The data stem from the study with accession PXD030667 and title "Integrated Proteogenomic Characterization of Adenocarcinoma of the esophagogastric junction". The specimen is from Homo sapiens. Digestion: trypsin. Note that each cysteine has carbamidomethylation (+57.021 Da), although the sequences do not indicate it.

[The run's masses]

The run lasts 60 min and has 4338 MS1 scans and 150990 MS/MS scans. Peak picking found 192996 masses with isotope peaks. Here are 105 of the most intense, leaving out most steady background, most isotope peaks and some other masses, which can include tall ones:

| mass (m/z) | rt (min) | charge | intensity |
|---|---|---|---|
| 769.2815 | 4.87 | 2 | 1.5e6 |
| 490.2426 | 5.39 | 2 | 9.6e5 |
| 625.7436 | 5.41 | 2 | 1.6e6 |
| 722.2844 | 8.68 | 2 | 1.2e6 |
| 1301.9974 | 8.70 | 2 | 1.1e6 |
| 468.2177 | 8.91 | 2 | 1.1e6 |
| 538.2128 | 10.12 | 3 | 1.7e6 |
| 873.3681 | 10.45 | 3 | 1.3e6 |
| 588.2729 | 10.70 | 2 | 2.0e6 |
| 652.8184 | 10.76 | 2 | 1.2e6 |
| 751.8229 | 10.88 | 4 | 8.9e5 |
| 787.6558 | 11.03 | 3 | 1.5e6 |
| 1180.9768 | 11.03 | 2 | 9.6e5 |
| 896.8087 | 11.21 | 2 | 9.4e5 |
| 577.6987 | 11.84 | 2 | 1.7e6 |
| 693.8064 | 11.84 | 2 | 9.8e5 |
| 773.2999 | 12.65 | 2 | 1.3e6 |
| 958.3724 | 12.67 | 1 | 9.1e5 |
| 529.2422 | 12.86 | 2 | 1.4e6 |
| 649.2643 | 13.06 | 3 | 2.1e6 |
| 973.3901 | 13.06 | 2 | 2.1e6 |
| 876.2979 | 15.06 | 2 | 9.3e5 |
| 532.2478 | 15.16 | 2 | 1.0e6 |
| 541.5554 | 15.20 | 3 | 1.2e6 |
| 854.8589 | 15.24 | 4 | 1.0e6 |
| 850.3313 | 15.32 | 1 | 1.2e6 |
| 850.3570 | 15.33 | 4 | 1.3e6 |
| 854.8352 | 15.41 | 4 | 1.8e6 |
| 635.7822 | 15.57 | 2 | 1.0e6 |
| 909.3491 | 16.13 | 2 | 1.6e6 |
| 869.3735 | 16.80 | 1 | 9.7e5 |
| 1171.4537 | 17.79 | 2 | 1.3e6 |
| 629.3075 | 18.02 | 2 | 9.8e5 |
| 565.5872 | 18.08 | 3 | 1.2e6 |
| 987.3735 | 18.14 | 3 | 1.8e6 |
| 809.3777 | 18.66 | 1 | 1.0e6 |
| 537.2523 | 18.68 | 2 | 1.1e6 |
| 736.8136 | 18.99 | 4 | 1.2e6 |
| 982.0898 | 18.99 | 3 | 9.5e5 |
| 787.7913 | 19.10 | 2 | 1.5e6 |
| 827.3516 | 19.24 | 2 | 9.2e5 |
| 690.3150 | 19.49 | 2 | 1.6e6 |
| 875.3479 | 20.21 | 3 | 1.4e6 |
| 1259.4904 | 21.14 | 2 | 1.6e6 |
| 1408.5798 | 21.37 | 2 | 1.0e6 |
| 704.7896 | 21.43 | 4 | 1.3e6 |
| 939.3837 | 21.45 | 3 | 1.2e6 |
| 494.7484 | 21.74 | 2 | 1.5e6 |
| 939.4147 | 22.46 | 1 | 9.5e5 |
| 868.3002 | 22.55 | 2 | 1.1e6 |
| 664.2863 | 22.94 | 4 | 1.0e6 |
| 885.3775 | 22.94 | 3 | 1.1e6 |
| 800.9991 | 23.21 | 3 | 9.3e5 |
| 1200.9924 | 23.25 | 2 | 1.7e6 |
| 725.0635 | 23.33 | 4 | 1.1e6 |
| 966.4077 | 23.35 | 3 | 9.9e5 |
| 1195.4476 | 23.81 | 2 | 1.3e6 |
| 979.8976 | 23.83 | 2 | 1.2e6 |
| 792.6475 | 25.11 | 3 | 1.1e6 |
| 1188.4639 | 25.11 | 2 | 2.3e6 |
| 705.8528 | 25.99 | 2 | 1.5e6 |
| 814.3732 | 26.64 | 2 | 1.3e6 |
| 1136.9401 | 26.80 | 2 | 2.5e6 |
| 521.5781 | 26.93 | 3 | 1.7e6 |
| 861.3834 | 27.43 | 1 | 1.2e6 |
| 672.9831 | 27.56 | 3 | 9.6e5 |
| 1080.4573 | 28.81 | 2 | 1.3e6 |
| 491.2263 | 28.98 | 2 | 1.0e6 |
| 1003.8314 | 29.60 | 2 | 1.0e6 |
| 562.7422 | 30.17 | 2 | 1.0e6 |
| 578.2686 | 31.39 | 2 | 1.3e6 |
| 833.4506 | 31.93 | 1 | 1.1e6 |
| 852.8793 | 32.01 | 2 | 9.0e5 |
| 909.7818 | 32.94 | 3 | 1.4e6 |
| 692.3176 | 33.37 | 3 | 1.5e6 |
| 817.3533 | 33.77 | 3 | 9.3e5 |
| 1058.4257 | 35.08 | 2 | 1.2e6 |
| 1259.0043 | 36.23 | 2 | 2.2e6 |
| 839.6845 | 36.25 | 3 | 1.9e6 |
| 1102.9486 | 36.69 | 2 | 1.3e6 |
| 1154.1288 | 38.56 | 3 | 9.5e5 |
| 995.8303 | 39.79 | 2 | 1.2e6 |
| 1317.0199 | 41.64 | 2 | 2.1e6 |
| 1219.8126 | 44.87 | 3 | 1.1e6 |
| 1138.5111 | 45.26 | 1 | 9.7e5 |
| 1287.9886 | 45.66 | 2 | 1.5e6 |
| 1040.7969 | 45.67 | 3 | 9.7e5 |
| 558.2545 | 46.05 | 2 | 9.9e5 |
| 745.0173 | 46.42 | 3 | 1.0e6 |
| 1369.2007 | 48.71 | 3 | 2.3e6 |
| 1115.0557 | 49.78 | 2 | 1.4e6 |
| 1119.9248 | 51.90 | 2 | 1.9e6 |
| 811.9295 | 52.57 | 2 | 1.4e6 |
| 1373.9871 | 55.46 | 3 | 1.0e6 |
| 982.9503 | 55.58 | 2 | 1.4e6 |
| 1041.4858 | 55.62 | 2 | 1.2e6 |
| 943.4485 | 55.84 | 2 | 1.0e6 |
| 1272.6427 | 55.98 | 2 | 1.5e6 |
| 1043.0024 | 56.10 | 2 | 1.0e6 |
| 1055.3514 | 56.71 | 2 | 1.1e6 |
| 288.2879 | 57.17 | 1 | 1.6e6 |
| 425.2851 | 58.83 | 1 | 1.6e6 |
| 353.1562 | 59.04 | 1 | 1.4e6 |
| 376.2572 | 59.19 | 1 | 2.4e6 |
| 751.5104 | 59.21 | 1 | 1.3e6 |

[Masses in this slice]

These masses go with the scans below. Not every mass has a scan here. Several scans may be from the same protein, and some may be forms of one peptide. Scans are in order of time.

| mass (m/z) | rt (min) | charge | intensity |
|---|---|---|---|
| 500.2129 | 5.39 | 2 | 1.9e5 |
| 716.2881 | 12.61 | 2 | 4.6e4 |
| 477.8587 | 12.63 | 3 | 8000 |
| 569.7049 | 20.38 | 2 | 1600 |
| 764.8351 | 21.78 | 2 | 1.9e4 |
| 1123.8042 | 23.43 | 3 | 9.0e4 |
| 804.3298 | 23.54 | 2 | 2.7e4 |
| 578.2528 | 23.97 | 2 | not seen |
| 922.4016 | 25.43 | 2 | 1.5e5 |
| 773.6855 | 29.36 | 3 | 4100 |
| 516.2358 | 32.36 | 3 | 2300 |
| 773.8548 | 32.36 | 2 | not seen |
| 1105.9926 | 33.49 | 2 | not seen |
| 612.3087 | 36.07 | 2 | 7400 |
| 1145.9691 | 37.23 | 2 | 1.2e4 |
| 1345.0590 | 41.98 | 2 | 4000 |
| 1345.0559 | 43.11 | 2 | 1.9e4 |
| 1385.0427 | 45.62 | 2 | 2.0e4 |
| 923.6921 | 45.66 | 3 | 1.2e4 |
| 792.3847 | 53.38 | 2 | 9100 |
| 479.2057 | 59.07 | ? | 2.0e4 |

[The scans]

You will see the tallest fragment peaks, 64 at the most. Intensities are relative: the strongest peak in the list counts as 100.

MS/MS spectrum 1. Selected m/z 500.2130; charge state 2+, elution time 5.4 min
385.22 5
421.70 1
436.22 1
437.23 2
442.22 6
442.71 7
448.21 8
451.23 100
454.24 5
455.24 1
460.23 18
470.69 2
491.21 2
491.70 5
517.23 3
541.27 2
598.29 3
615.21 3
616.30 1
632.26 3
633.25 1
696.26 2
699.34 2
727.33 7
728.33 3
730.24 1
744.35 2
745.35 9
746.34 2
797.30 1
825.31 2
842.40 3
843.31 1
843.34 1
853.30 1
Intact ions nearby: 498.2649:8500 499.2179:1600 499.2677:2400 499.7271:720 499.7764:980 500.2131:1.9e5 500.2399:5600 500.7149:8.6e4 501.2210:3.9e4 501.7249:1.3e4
Putative peptide: RLDS(ph)SGER - very strong, 98%
From: E3 ubiquitin-protein ligase HECTD1 (HECTD1, Q9ULT8)
Peaks accounted for:
| m/z | ion |
|---|---|
| 448.21 | y4 |
| 615.21 | y5 |
| 730.24 | y6 |
| 385.22 | b3 |
| 825.31 | b7 |
| 517.23 | y5-H3PO4 |
| 632.26 | y6-H3PO4 |
| 745.35 | y7-H3PO4 |
| 454.24 | b4-H3PO4 |
| 541.27 | b5-H3PO4 |
| 598.29 | b6-H3PO4 |
| 727.33 | b7-H3PO4 |
| 451.23 | parent-H3PO4²⁺ |
| 491.21 | parent-H2O²⁺ |
| 491.70 | parent-NH3²⁺ |

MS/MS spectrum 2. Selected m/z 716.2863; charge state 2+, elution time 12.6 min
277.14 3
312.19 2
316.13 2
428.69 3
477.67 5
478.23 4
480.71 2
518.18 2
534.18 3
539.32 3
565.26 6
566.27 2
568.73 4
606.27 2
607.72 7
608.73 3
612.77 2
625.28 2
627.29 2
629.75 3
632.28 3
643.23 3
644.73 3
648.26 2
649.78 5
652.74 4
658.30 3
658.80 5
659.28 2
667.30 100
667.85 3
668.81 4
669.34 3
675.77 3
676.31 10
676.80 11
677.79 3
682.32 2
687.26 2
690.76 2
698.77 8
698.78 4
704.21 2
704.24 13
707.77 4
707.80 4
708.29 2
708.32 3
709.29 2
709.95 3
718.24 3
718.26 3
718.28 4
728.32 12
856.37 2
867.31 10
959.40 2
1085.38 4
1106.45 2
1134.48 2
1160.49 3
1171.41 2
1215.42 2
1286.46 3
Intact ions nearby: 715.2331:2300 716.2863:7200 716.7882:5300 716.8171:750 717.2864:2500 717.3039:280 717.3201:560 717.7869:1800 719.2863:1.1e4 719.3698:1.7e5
Putative peptide: HRGS(ph)ADYSMEAK - very strong, 99%
From: Transducin-like enhancer protein 3 (TLE3, Q04726)
Peaks accounted for:
| m/z | ion |
|---|---|
| 478.23 | y4 |
| 565.26 | y5 |
| 728.32 | y6 |
| 518.18 | b4 |
| 704.24 | b6 |
| 867.31 | b7 |
| 477.67 | b8²⁺ |
| 1085.38 | b9 |
| 607.72 | b10²⁺ |
| 643.23 | b11²⁺ |
| 277.14 | b2-NH3 |
| 606.27 | b6-H3PO4 |
| 856.37 | b8-H3PO4 |
| 428.69 | b8-H3PO4²⁺ |
| 534.18 | b9-H2O²⁺ |
| 667.30 | parent-H3PO4²⁺ |
| 707.77 | parent-NH3²⁺ |

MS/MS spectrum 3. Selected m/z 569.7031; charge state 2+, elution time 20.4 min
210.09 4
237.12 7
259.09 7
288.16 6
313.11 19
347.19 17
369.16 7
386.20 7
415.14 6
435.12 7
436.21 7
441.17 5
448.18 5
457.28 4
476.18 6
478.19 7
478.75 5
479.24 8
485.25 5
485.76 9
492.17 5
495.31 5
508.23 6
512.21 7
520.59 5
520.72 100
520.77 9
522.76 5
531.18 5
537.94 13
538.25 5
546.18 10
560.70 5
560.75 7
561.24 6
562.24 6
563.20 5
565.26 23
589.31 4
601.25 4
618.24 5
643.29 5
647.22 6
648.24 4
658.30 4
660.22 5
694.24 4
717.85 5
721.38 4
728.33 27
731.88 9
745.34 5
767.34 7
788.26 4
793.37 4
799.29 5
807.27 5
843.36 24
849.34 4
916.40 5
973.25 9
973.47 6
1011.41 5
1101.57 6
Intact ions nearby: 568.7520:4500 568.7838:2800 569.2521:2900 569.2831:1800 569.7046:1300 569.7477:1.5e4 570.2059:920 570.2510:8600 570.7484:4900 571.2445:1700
Putative peptide: GS(ph)ADYSMEAK - strong, 90%
From: Transducin-like enhancer protein 3 (TLE3, Q04726)
Peaks accounted for:
| m/z | ion |
|---|---|
| 347.19 | y3 |
| 565.26 | y5 |
| 728.33 | y6 |
| 843.36 | y7 |
| 313.11 | b4-H3PO4 |
| 476.18 | b5-H3PO4 |
| 694.24 | b7-H3PO4 |
| 520.72 | parent-H3PO4²⁺ |
| 560.70 | parent-H2O²⁺ |

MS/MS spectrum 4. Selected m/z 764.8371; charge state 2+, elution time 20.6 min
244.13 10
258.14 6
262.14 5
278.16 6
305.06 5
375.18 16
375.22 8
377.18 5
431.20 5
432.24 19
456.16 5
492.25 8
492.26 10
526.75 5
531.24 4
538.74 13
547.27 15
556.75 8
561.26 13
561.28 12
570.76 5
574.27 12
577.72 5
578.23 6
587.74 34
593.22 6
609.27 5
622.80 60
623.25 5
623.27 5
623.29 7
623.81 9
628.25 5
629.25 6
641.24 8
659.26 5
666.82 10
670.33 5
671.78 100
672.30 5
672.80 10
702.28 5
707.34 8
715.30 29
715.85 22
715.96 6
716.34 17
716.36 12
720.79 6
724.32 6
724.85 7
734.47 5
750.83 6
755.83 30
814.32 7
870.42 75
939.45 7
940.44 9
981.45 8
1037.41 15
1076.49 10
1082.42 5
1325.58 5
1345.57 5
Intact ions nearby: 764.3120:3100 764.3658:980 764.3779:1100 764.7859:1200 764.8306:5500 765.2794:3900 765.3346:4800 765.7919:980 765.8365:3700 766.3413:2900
Putative peptide: VSPAHS(ph)PPEN(deam)GLDK - moderate, 70%
From: Transducin-like enhancer protein 3 (TLE3, Q04726), if the peptide is right
Peaks accounted for:
| m/z | ion |
|---|---|
| 262.14 | y2 |
| 375.22 | y3 |
| 432.24 | y4 |
| 547.27 | y5 |
| 870.42 | y8 |
| 1037.41 | y9 |
| 587.74 | y10²⁺ |
| 623.27 | y11²⁺ |
| 671.78 | y12²⁺ |
| 715.30 | y13²⁺ |
| 492.26 | b5 |
| 659.26 | b6 |
| 577.72 | b11²⁺ |
| 244.13 | y2-H2O |
| 939.45 | y9-H3PO4 |
| 1076.49 | y10-H3PO4 |
| 538.74 | y10-H3PO4²⁺ |
| 574.27 | y11-H3PO4²⁺ |
| 622.80 | y12-H3PO4²⁺ |
| 561.28 | b6-H3PO4 |
| 641.24 | b6-H2O |
| 715.85 | parent-H3PO4²⁺ |
| 755.83 | parent-H2O²⁺ |
| 305.06 | int HS(ph) |

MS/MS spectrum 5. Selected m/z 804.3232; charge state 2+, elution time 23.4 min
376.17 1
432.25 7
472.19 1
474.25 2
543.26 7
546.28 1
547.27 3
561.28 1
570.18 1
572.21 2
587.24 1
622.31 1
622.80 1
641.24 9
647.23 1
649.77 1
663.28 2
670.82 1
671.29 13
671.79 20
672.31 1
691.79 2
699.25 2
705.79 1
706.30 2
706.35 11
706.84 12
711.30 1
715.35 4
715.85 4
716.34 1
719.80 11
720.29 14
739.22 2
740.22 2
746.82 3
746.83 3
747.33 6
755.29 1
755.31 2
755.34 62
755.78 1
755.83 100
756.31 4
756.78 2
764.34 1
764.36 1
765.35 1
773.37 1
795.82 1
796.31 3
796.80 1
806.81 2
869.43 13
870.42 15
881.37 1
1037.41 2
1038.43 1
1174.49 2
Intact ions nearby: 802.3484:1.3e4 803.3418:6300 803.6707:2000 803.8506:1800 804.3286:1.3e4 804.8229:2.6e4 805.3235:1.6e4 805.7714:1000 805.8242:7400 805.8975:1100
Putative peptide: VS(ph)PAHS(ph)PPENGLDK - very strong, 99%
From: Transducin-like enhancer protein 3 (TLE3, Q04726)
Peaks accounted for:
| m/z | ion |
|---|---|
| 432.25 | y4 |
| 546.28 | y5 |
| 869.43 | y8 |
| 587.24 | y10²⁺ |
| 671.29 | y12²⁺ |
| 572.21 | b5 |
| 739.22 | b6 |
| 622.31 | y12-H3PO4²⁺ |
| 705.79 | y13-H3PO4²⁺ |
| 474.25 | b5-H3PO4 |
| 641.24 | b6-H3PO4 |
| 755.34 | parent-H3PO4²⁺ |
| 795.82 | parent-NH3²⁺ |
| 622.80 | y12-H3PO4²⁺ M+1 |
| 671.79 | y12²⁺ M+1 |
| 755.83 | parent-H3PO4²⁺ M+1 |

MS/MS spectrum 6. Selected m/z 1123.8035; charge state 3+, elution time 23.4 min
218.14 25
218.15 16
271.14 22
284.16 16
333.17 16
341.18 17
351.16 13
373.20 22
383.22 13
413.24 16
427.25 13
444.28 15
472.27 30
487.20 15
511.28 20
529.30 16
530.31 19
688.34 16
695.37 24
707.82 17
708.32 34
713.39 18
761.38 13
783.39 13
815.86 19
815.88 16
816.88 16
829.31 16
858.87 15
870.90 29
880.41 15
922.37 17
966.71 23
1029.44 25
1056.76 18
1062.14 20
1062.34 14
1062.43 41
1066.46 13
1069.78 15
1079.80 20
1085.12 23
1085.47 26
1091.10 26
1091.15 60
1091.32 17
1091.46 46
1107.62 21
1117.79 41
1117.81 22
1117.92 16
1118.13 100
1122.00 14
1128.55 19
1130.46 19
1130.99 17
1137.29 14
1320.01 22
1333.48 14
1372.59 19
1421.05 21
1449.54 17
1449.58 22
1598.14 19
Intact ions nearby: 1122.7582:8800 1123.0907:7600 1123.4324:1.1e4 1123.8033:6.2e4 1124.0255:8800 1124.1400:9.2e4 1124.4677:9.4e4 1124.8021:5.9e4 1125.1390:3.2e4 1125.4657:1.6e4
Putative peptide: VSTLAGPSSDDENEEES(ph)KPEKEDEPQEDAK - weak, 55%
From: E3 ubiquitin-protein ligase HECTD1 (HECTD1, Q9ULT8), if the peptide is right
Peaks accounted for:
| m/z | ion |
|---|---|
| 218.15 | y2 |
| 707.82 | y12²⁺ |
| 1421.05 | y24²⁺ |
| 1449.58 | y25²⁺ |
| 472.27 | b5 |
| 529.30 | b6 |
| 713.39 | b8 |
| 1091.46 | b20²⁺ |
| 870.90 | y15-H3PO4²⁺ |
| 1320.01 | y22-H2O²⁺ |
| 511.28 | b6-H2O |
| 695.37 | b8-H2O |
| 1091.15 | parent-H3PO4³⁺ |
| 1117.81 | parent-H2O³⁺ |
| 1118.13 | parent-NH3³⁺ |

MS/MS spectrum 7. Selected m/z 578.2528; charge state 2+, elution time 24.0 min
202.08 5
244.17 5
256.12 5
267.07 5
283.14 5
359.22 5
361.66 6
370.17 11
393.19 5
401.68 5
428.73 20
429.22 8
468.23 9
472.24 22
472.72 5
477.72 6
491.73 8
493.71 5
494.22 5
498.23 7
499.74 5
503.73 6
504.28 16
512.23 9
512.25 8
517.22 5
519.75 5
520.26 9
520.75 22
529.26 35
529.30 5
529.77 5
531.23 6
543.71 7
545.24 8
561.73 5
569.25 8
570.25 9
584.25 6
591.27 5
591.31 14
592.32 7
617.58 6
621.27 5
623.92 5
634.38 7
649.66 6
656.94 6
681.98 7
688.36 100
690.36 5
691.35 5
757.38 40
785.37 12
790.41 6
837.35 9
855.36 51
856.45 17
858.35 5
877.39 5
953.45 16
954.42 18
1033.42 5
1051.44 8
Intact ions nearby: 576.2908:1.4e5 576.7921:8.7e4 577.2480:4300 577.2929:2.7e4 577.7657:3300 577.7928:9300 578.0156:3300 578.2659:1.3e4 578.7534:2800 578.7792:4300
Putative peptide: NSVS(ph)PSESLR - very strong, 99%
From: Transducin-like enhancer protein 3 (TLE3, Q04726)
Peaks accounted for:
| m/z | ion |
|---|---|
| 504.28 | y4 |
| 591.31 | y5 |
| 688.36 | y6 |
| 855.36 | y7 |
| 954.42 | y8 |
| 477.72 | y8²⁺ |
| 202.08 | b2 |
| 757.38 | y7-H3PO4 |
| 837.35 | y7-H2O |
| 856.45 | y8-H3PO4 |
| 428.73 | y8-H3PO4²⁺ |
| 472.24 | y9-H3PO4²⁺ |
| 283.14 | b3-H2O |
| 370.17 | b4-H3PO4 |
| 529.26 | parent-H3PO4²⁺ |
| 569.25 | parent-H2O²⁺ |
| 267.07 | int VS(ph) |

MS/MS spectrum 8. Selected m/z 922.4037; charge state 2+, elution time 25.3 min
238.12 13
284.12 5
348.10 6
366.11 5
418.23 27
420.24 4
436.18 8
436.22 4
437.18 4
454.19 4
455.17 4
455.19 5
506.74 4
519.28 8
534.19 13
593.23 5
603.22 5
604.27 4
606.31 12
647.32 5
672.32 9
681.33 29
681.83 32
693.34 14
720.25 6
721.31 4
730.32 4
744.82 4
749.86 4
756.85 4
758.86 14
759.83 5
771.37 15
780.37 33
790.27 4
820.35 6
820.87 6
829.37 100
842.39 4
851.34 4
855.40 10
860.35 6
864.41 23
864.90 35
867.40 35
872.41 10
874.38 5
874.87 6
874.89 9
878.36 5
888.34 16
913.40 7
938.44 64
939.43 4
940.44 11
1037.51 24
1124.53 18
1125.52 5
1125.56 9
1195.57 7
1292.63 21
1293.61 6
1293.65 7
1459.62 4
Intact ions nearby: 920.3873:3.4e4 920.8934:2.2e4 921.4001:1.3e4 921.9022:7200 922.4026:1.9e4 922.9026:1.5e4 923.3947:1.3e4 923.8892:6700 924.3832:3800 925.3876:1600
Putative peptide: DAPTS(ph)PASVASSSSTPSSK - very strong, 99%
From: Transducin-like enhancer protein 3 (TLE3, Q04726)
Peaks accounted for:
| m/z | ion |
|---|---|
| 418.23 | y4 |
| 519.28 | y5 |
| 606.31 | y6 |
| 693.34 | y7 |
| 780.37 | y8 |
| 867.40 | y9 |
| 938.44 | y10 |
| 1037.51 | y11 |
| 1124.53 | y12 |
| 1195.57 | y13 |
| 1292.63 | y14 |
| 1459.62 | y15 |
| 730.32 | y15²⁺ |
| 829.37 | y17²⁺ |
| 284.12 | b3 |
| 720.25 | b7 |
| 681.33 | y15-H3PO4²⁺ |
| 721.31 | y15-H2O²⁺ |
| 820.35 | y17-H2O²⁺ |
| 820.87 | y17-NH3²⁺ |
| 454.19 | b5-H3PO4 |
| 888.34 | b9-H2O |
| 913.40 | parent-H2O²⁺ |
| 348.10 | int PTS(ph)-H2O |
| 366.11 | int PTS(ph) |
| 534.19 | int PTS(ph)PA |

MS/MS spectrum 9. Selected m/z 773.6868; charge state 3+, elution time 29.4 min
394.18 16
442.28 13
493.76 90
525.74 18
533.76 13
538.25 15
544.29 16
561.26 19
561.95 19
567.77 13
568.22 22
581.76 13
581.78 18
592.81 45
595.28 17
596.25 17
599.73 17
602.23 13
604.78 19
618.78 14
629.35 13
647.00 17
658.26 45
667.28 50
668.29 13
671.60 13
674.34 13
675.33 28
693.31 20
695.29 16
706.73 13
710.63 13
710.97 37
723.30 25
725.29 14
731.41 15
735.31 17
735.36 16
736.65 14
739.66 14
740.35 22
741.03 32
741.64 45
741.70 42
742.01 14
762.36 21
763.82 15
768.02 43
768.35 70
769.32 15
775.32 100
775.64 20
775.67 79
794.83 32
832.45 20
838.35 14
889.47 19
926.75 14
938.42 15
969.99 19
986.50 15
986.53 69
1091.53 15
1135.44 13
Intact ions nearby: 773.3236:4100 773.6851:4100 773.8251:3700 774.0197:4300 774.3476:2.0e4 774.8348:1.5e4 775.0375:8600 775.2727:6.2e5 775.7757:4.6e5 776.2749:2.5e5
Putative peptide: S(ph)N(deam)TPTPRNDAPTPGTSTTPGLR - weak, 55% or S(ph)NTPTPRN(deam)DAPTPGTSTTPGLR - very weak, 35%
From: Transducin-like enhancer protein 3 (TLE3, Q04726)
Fragments explained for the leading candidate:
| m/z | ion |
|---|---|
| 442.28 | y4 |
| 731.41 | y7 |
| 832.45 | y8 |
| 889.47 | y9 |
| 986.53 | y10 |
| 493.76 | y10²⁺ |
| 544.29 | y11²⁺ |
| 592.81 | y12²⁺ |
| 1135.44 | b10 |
| 568.22 | b10²⁺ |
| 667.28 | b12²⁺ |
| 794.83 | b15²⁺ |
| 838.35 | b16²⁺ |
| 567.77 | b11-H3PO4²⁺ |
| 658.26 | b12-H2O²⁺ |
| 735.31 | b14-H2O²⁺ |
| 741.03 | parent-H3PO4³⁺ |
| 768.02 | parent-NH3³⁺ |

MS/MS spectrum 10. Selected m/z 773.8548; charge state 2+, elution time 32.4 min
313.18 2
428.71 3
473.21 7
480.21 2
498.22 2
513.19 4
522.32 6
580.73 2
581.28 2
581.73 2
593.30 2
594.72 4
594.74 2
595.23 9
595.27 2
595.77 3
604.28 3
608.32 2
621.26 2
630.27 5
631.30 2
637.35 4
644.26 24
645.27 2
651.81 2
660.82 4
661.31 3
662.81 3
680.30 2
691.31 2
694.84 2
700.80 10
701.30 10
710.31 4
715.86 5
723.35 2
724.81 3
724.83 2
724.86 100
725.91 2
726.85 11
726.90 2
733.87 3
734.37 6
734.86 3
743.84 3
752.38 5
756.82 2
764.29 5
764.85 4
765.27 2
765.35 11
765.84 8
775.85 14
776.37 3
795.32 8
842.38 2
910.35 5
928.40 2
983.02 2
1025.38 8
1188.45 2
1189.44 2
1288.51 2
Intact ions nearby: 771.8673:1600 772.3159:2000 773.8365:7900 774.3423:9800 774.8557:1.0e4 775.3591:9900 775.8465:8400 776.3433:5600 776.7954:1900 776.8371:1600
Putative peptide: RRT(ph)WDDDYVLK - very strong, 99%
From: E3 ubiquitin-protein ligase HECTD1 (HECTD1, Q9ULT8)
Peaks accounted for:
| m/z | ion |
|---|---|
| 522.32 | y4 |
| 637.35 | y5 |
| 752.38 | y6 |
| 680.30 | b4 |
| 795.32 | b5 |
| 910.35 | b6 |
| 1025.38 | b7 |
| 513.19 | b7²⁺ |
| 594.72 | b8²⁺ |
| 644.26 | b9²⁺ |
| 700.80 | b10²⁺ |
| 734.37 | y6-H2O |
| 595.27 | b9-H3PO4²⁺ |
| 651.81 | b10-H3PO4²⁺ |
| 724.86 | parent-H3PO4²⁺ |
| 764.85 | parent-H2O²⁺ |
| 701.30 | b10²⁺ M+1 |

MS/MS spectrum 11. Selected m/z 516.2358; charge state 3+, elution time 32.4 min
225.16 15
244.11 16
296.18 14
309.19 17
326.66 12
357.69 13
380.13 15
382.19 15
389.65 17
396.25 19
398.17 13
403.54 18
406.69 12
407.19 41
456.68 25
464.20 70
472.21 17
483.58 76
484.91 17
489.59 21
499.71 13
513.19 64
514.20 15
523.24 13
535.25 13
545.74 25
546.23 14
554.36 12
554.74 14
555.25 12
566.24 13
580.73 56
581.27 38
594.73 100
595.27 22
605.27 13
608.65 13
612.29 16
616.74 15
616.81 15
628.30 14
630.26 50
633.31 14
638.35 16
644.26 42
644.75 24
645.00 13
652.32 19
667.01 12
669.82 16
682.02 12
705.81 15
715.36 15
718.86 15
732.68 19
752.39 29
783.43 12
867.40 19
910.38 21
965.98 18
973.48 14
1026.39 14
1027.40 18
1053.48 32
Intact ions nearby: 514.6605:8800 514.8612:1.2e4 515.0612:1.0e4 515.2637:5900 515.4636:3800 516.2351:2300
The same neutral mass as scan 10, in a different charge state and at about the same time. The peaks in common include that scan's b7²⁺, b8²⁺, b9²⁺ and y6.
Putative peptide: RRT(ph)WDDDYVLK - very strong, 99%
From: E3 ubiquitin-protein ligase HECTD1 (HECTD1, Q9ULT8)
Peaks accounted for:
| m/z | ion |
|---|---|
| 752.39 | y6 |
| 867.40 | y7 |
| 1053.48 | y8 |
| 398.17 | b5²⁺ |
| 513.19 | b7²⁺ |
| 594.73 | b8²⁺ |
| 644.26 | b9²⁺ |
| 296.18 | b2-NH3 |
| 396.25 | b3-H3PO4 |
| 389.65 | b5-NH3²⁺ |
| 406.69 | b6-H3PO4²⁺ |
| 464.20 | b7-H3PO4²⁺ |
| 545.74 | b8-H3PO4²⁺ |
| 595.27 | b9-H3PO4²⁺ |
| 483.58 | parent-H3PO4³⁺ |

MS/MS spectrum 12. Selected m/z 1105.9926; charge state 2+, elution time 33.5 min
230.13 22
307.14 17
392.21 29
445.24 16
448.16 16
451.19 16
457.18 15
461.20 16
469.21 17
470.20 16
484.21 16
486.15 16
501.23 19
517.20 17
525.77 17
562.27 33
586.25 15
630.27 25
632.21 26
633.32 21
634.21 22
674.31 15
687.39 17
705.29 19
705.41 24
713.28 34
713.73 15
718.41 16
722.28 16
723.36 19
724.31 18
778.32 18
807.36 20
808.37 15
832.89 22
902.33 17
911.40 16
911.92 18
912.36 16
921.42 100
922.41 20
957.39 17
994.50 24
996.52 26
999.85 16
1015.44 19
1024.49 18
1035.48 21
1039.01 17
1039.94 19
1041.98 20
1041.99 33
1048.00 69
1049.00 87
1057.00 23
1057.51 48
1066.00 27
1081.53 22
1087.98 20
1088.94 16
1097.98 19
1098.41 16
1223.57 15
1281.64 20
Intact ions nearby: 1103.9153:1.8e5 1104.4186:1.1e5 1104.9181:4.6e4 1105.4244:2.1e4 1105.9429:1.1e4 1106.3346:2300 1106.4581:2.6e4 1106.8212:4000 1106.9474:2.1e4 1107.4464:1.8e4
Putative peptide: KGSSSSVCS(ph)VASSSDISLGSTK - very weak, 25% or KGSS(ph)SSVCSVASSSDISLGSTK - very weak, 10% or KGSSS(ph)SVCSVASSSDISLGSTK - very weak, 10% or KGS(ph)SSSVCSVASSSDISLGSTK - very weak, 10%
From: E3 ubiquitin-protein ligase HECTD1 (HECTD1, Q9ULT8), if the peptide is right
Fragments explained for the leading candidate:
| m/z | ion |
|---|---|
| 392.21 | y4 |
| 705.41 | y7 |
| 994.50 | y10 |
| 1081.53 | y11 |
| 633.32 | b7 |
| 687.39 | y7-H2O |
| 1057.00 | parent-H3PO4²⁺ |
| 1057.51 | parent-H3PO4²⁺ M+1 |

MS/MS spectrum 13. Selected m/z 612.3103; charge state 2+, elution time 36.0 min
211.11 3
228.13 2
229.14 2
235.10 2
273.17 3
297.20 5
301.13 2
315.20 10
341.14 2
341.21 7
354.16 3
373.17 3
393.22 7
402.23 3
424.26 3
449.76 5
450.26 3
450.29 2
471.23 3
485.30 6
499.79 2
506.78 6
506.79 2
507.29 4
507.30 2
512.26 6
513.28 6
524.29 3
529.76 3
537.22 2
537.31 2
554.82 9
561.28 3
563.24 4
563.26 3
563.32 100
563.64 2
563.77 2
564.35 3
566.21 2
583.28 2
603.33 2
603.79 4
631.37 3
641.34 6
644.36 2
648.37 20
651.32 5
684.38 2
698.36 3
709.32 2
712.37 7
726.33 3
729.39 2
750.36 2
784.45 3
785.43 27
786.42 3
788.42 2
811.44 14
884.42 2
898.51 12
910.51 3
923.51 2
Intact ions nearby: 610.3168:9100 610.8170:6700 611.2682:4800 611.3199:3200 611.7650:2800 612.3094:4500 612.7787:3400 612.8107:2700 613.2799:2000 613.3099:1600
Putative peptide: LNLHYAVVS(ph)K - very strong, 99%
From: Glutamine--tRNA ligase (QARS1, P47897)
Peaks accounted for:
| m/z | ion |
|---|---|
| 583.28 | y5 |
| 228.13 | b2 |
| 341.21 | b3 |
| 641.34 | b5 |
| 712.37 | b6 |
| 811.44 | b7 |
| 910.51 | b8 |
| 315.20 | y3-H3PO4 |
| 485.30 | y5-H3PO4 |
| 648.37 | y6-H3PO4 |
| 785.43 | y7-H3PO4 |
| 393.22 | y7-H3PO4²⁺ |
| 898.51 | y8-H3PO4 |
| 449.76 | y8-H3PO4²⁺ |
| 506.78 | y9-H3PO4²⁺ |
| 211.11 | b2-NH3 |
| 684.38 | a6 |
| 563.32 | parent-H3PO4²⁺ |
| 603.79 | parent-NH3²⁺ |
| 301.13 | int HY |
| 471.23 | int HYAV |

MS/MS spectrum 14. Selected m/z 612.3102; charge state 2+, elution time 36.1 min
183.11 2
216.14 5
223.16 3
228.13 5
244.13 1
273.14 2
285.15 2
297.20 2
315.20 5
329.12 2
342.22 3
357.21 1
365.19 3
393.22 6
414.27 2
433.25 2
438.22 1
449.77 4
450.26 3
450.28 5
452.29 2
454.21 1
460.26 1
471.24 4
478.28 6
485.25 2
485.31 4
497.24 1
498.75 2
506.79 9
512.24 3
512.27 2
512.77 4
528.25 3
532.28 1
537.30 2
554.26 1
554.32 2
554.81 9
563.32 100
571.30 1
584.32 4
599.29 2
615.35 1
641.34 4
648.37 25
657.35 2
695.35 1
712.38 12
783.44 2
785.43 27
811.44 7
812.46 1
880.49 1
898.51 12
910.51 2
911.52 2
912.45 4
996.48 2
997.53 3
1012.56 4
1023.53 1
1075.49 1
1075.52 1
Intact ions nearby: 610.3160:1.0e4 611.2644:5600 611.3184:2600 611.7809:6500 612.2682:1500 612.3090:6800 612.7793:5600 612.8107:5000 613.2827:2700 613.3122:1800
Same precursor as scan 13 and at about the same time. Shared peaks include scan 13's b2, b5, b6, b7 and b8.
Putative peptide: LNLHYAVVS(ph)K - very strong, 99%
From: Glutamine--tRNA ligase (QARS1, P47897)
Peaks accounted for:
| m/z | ion |
|---|---|
| 996.48 | y8 |
| 498.75 | y8²⁺ |
| 228.13 | b2 |
| 478.28 | b4 |
| 641.34 | b5 |
| 712.38 | b6 |
| 811.44 | b7 |
| 910.51 | b8 |
| 216.14 | y2-H3PO4 |
| 315.20 | y3-H3PO4 |
| 414.27 | y4-H3PO4 |
| 485.31 | y5-H3PO4 |
| 648.37 | y6-H3PO4 |
| 785.43 | y7-H3PO4 |
| 393.22 | y7-H3PO4²⁺ |
| 898.51 | y8-H3PO4 |
| 449.77 | y8-H3PO4²⁺ |
| 1012.56 | y9-H3PO4 |
| 506.79 | y9-H3PO4²⁺ |
| 460.26 | b4-H2O |
| 695.35 | b6-NH3 |
| 450.28 | a4 |
| 563.32 | parent-H3PO4²⁺ |
| 365.19 | int NLH |
| 471.24 | int HYAV |
| 485.25 | int LHYA |
| 528.25 | int NLHY |
| 911.52 | b8 M+1 |

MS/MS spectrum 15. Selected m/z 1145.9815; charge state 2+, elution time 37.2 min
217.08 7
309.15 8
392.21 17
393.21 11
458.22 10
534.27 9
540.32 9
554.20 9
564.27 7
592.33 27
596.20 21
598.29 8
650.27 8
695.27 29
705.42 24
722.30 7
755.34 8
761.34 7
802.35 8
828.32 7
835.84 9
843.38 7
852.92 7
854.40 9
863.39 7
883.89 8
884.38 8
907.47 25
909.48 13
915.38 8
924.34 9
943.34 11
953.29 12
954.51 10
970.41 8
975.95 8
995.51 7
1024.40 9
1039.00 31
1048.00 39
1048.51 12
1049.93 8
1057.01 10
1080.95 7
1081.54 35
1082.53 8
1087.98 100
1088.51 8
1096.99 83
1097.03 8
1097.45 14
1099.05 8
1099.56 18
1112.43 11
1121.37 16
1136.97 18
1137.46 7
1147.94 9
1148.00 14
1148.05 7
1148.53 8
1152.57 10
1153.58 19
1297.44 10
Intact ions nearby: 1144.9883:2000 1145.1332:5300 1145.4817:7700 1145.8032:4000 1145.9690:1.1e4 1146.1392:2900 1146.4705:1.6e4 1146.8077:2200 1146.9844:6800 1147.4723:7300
Putative peptide: KGSS(ph)SS(ph)VCSVASSSDISLGSTK - very weak, 25% or KGS(ph)SSS(ph)VCSVASSSDISLGSTK - very weak, 20% or KGSSS(ph)S(ph)VCSVASSSDISLGSTK - very weak, 20% or KGSS(ph)S(ph)SVCSVASSSDISLGSTK - very weak, 10%
From: E3 ubiquitin-protein ligase HECTD1 (HECTD1, Q9ULT8), if the peptide is right
Fragments explained for the leading candidate:
| m/z | ion |
|---|---|
| 392.21 | y4 |
| 592.33 | y6 |
| 705.42 | y7 |
| 907.47 | y9 |
| 1081.54 | y11 |
| 1152.57 | y12 |
| 953.29 | b8 |
| 1297.44 | b12 |
| 596.20 | b6-H3PO4 |
| 695.27 | b7-H3PO4 |
| 1121.37 | b10-H2O |
| 1112.43 | b11-H3PO4 |
| 1096.99 | parent-H3PO4²⁺ |
| 1136.97 | parent-H2O²⁺ |
| 1137.46 | parent-NH3²⁺ |

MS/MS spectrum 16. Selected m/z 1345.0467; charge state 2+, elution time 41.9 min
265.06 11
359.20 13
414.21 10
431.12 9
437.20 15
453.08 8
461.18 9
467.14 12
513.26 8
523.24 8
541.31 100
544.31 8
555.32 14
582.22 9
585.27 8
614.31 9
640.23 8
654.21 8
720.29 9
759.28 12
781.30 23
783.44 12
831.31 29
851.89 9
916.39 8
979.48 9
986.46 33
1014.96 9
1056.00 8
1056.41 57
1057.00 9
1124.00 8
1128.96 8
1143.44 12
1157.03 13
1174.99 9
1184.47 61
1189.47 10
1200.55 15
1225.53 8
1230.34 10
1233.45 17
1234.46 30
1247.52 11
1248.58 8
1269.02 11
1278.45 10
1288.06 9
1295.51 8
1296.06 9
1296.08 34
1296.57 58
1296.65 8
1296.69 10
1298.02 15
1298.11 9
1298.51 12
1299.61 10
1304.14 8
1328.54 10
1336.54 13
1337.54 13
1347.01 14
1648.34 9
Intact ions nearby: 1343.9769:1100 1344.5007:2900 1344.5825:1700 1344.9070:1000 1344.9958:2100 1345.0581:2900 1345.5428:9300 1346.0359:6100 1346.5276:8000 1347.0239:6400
Putative peptide: YDSDGDKS(ph)DDLVVDVSNEDPATPR - strong, 90%
From: Transducin-like enhancer protein 3 (TLE3, Q04726)
Peaks accounted for:
| m/z | ion |
|---|---|
| 541.31 | y5 |
| 986.46 | y9 |
| 1200.55 | y11 |
| 1299.61 | y12 |
| 781.30 | b7 |
| 1056.00 | y20-H3PO4²⁺ |
| 1157.03 | y22-H3PO4²⁺ |
| 1296.08 | parent-H3PO4²⁺ |

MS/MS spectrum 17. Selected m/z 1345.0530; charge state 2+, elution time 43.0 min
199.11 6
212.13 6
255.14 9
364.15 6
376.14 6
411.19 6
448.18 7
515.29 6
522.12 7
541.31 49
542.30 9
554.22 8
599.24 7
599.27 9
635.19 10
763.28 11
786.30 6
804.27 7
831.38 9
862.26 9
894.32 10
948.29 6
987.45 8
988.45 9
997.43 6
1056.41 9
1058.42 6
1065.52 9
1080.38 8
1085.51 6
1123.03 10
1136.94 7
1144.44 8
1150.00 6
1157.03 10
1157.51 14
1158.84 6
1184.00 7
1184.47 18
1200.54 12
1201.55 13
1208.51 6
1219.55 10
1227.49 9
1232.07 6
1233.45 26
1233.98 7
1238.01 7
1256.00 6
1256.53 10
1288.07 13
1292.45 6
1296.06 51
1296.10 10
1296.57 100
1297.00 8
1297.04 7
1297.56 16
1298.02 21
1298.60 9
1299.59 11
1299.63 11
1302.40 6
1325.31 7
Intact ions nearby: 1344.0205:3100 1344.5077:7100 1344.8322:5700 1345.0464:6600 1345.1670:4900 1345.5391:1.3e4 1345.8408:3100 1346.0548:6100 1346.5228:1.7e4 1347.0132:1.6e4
Same precursor as scan 16. A modification may sit on another residue here, which would move the fragments between the two sites. Shared peaks include that scan's y5, y11 and y12.
Putative peptide: YDS(ph)DGDKSDDLVVDVSNEDPATPR - moderate, 80% or YDSDGDKS(ph)DDLVVDVSNEDPATPR - very weak, 10%
From: Transducin-like enhancer protein 3 (TLE3, Q04726)
Fragments explained for the leading candidate:
| m/z | ion |
|---|---|
| 541.31 | y5 |
| 1085.51 | y10 |
| 1200.54 | y11 |
| 1299.63 | y12 |
| 948.29 | b8 |
| 255.14 | y2-NH3 |
| 1157.03 | y22-H3PO4²⁺ |
| 635.19 | b6-H3PO4 |
| 763.28 | b7-H3PO4 |
| 1080.38 | b10-H3PO4 |
| 1296.06 | parent-H3PO4²⁺ |
| 1201.55 | y11 M+1 |
| 1296.57 | parent-H3PO4²⁺ M+1 |

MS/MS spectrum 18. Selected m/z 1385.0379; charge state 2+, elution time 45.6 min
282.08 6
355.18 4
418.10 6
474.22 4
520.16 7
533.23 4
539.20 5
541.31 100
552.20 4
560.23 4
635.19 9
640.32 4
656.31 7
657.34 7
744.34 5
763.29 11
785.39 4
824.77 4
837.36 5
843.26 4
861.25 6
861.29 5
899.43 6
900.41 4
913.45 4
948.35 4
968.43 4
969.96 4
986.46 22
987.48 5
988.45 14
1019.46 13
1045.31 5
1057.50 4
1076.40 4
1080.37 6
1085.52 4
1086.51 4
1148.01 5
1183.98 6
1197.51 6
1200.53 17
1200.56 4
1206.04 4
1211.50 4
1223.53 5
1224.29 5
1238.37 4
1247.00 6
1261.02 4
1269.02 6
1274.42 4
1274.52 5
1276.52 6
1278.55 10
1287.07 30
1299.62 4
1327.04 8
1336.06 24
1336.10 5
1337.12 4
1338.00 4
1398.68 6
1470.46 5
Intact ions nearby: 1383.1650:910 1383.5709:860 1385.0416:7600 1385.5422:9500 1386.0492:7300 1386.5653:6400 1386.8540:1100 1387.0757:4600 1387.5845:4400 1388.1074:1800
Relative to scan 16, this peptide measures about 79.98 Da heavier. The peaks in common include scan 16's y5, y9, y11 and y12.
Putative peptide: YDS(ph)DGDKS(ph)DDLVVDVSNEDPATPR - very strong, 98%
From: Transducin-like enhancer protein 3 (TLE3, Q04726)
Peaks accounted for:
| m/z | ion |
|---|---|
| 541.31 | y5 |
| 785.39 | y7 |
| 899.43 | y8 |
| 986.46 | y9 |
| 1085.52 | y10 |
| 1200.56 | y11 |
| 1299.62 | y12 |
| 1398.68 | y13 |
| 861.25 | b7 |
| 1470.46 | b12 |
| 968.43 | y9-H2O |
| 969.96 | y18-H3PO4²⁺ |
| 520.16 | b5-H3PO4 |
| 635.19 | b6-H3PO4 |
| 763.29 | b7-H3PO4 |
| 843.26 | b7-H2O |
| 1045.31 | b9-H3PO4 |
| 418.10 | a3 |
| 1336.06 | parent-H3PO4²⁺ |

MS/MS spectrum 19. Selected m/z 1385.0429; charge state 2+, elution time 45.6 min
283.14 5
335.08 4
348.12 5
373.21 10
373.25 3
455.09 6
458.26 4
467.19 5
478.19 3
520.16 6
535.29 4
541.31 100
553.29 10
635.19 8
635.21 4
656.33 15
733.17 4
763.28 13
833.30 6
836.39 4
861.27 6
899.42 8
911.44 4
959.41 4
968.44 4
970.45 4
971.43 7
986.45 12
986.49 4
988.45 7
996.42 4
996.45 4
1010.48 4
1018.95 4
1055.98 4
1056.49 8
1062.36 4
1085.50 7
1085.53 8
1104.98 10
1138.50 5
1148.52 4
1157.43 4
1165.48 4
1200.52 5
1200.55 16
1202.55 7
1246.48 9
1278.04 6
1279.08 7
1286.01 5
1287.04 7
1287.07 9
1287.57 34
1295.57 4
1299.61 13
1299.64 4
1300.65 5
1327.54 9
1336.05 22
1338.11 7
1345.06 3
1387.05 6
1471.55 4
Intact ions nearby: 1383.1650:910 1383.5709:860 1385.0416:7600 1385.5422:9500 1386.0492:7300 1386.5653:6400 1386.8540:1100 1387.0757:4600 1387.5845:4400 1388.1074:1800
Same precursor as scan 18 and at about the same time. The peaks in common include that scan's b7, y5, y8, y9, y10, y11 and y12.
Putative peptide: YDS(ph)DGDKS(ph)DDLVVDVSNEDPATPR - very strong, 99%
From: Transducin-like enhancer protein 3 (TLE3, Q04726)
Peaks accounted for:
| m/z | ion |
|---|---|
| 373.21 | y3 |
| 541.31 | y5 |
| 656.33 | y6 |
| 899.42 | y8 |
| 986.45 | y9 |
| 1085.53 | y10 |
| 1200.55 | y11 |
| 1299.61 | y12 |
| 1018.95 | y18²⁺ |
| 1104.98 | y20²⁺ |
| 733.17 | b6 |
| 861.27 | b7 |
| 968.44 | y9-H2O |
| 1055.98 | y20-H3PO4²⁺ |
| 348.12 | b3-H3PO4 |
| 520.16 | b5-H3PO4 |
| 635.19 | b6-H3PO4 |
| 763.28 | b7-H3PO4 |
| 1471.55 | b13-H3PO4 |
| 1336.05 | parent-H3PO4²⁺ |
| 1056.49 | y20-H3PO4²⁺ M+1 |

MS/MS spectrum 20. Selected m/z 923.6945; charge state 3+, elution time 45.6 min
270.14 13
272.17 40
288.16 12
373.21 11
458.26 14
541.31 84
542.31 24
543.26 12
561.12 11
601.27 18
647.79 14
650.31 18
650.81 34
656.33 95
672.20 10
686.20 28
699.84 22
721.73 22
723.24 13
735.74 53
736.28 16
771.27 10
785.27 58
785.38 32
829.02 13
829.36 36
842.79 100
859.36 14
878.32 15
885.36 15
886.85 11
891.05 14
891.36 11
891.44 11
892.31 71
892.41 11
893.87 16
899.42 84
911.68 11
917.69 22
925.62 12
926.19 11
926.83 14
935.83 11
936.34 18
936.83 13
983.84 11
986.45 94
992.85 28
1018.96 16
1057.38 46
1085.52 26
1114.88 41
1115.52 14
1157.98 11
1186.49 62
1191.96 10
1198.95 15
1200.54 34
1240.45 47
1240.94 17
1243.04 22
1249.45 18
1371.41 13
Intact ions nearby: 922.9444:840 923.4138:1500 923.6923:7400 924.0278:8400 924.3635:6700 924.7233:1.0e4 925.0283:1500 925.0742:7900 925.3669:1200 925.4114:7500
The same neutral mass as scan 18, in a different charge state and at about the same time. A modification may sit on another residue here, which would move the fragments between the two sites. Recurring here: that scan's y5, y7, y8, y9, y10 and y11.
Putative peptide: Y(ph)DSDGDKS(ph)DDLVVDVSNEDPATPR - strong, 95%
From: Transducin-like enhancer protein 3 (TLE3, Q04726)
Peaks accounted for:
| m/z | ion |
|---|---|
| 272.17 | y2 |
| 373.21 | y3 |
| 541.31 | y5 |
| 656.33 | y6 |
| 785.38 | y7 |
| 899.42 | y8 |
| 986.45 | y9 |
| 1085.52 | y10 |
| 543.26 | y10²⁺ |
| 1200.54 | y11 |
| 650.31 | y12²⁺ |
| 699.84 | y13²⁺ |
| 1018.96 | y18²⁺ |
| 561.12 | b4 |
| 1371.41 | b11 |
| 686.20 | b11²⁺ |
| 735.74 | b12²⁺ |
| 785.27 | b13²⁺ |
| 842.79 | b14²⁺ |
| 892.31 | b15²⁺ |
| 935.83 | b16²⁺ |
| 992.85 | b17²⁺ |
| 1057.38 | b18²⁺ |
| 1114.88 | b19²⁺ |
| 1198.95 | b21²⁺ |
| 1249.45 | b22²⁺ |
| 736.28 | b13-H3PO4²⁺ |
| 886.85 | b16-H3PO4²⁺ |
| 926.83 | b16-H2O²⁺ |
| 983.84 | b17-H2O²⁺ |
| 1240.45 | b22-H2O²⁺ |
| 1240.94 | b22-NH3²⁺ |
| 891.05 | parent-H3PO4³⁺ |
| 917.69 | parent-H2O³⁺ |
| 270.14 | int PAT |
| 936.34 | b16²⁺ M+1 |

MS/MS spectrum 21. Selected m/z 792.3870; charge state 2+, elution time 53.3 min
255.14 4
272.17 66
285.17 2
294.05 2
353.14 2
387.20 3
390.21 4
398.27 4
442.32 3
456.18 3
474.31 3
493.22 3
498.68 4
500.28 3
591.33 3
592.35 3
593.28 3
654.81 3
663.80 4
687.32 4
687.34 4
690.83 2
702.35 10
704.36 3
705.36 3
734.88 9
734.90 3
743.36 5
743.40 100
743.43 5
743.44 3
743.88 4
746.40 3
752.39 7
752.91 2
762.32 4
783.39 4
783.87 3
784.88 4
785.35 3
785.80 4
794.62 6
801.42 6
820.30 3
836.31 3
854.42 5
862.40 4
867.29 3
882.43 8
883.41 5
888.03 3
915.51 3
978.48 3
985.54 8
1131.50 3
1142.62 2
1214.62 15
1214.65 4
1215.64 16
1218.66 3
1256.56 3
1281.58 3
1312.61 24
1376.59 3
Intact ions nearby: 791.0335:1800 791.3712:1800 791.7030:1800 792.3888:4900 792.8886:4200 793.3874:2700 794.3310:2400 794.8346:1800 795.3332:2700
Putative peptide: RQFS(ph)ALVPAFDPR - very strong, 99%
From: E3 ubiquitin-protein ligase HECTD1 (HECTD1, Q9ULT8)
Peaks accounted for:
| m/z | ion |
|---|---|
| 272.17 | y2 |
| 387.20 | y3 |
| 702.35 | y6 |
| 801.42 | y7 |
| 985.54 | y9 |
| 285.17 | b2 |
| 882.43 | b7 |
| 1312.61 | b11 |
| 1214.62 | b11-H3PO4 |
| 854.42 | a7 |
| 743.40 | parent-H3PO4²⁺ |
| 783.87 | parent-NH3²⁺ |

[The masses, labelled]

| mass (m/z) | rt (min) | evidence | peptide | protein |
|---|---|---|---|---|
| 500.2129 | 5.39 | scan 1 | RLDS(ph)SGER | HECTD1 |
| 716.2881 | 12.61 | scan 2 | HRGS(ph)ADYSMEAK | TLE3 |
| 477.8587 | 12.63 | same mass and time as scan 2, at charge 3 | HRGS(ph)ADYSMEAK | TLE3 |
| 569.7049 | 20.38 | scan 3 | GS(ph)ADYSMEAK | TLE3 |
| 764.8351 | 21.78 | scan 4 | VSPAHS(ph)PPEN(deam)GLDK (uncertain) | TLE3, if the peptide is right |
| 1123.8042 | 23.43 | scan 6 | VSTLAGPSSDDENEEES(ph)KPEKEDEPQEDAK (uncertain) | HECTD1, if the peptide is right |
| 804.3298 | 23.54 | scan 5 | VS(ph)PAHS(ph)PPENGLDK | TLE3 |
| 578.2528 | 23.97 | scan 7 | NSVS(ph)PSESLR | TLE3 |
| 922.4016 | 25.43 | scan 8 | DAPTS(ph)PASVASSSSTPSSK | TLE3 |
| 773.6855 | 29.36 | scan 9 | S(ph)N(deam)TPTPRNDAPTPGTSTTPGLR (uncertain) | TLE3 |
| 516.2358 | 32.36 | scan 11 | RRT(ph)WDDDYVLK | HECTD1 |
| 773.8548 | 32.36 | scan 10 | RRT(ph)WDDDYVLK | HECTD1 |
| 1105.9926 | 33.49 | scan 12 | KGSSSSVCS(ph)VASSSDISLGSTK (only a guess) | HECTD1, if the peptide is right |
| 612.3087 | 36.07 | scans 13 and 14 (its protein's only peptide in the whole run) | LNLHYAVVS(ph)K | QARS1 (rests on one peptide) |
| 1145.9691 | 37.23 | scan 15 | KGSS(ph)SS(ph)VCSVASSSDISLGSTK (only a guess) | HECTD1, if the peptide is right |
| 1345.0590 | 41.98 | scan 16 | YDSDGDKS(ph)DDLVVDVSNEDPATPR | TLE3 |
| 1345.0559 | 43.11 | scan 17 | YDS(ph)DGDKSDDLVVDVSNEDPATPR (site uncertain) | TLE3 |
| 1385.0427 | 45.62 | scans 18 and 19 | YDS(ph)DGDKS(ph)DDLVVDVSNEDPATPR | TLE3 |
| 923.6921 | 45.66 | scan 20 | Y(ph)DSDGDKS(ph)DDLVVDVSNEDPATPR | TLE3 |
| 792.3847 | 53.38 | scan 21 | RQFS(ph)ALVPAFDPR | HECTD1 |
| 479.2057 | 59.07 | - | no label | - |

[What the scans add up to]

- Scans 1, 10, 11 and 21: 3 peptides of E3 ubiquitin-protein ligase HECTD1 (HECTD1, Q9ULT8). These scans cover residues 354-361 and 1758-1781 of its 2610 residues. Scans 6, 12 and 15 may belong here too.
- Scans 2, 3, 5, 7, 8, 9, 16, 17, 18, 19 and 20: 7 peptides of Transducin-like enhancer protein 3 (TLE3, Q04726). These scans cover residues 200-209, 214-225, 238-275, 282-300 and 317-338 of its 772 residues. Scan 4 may belong here too.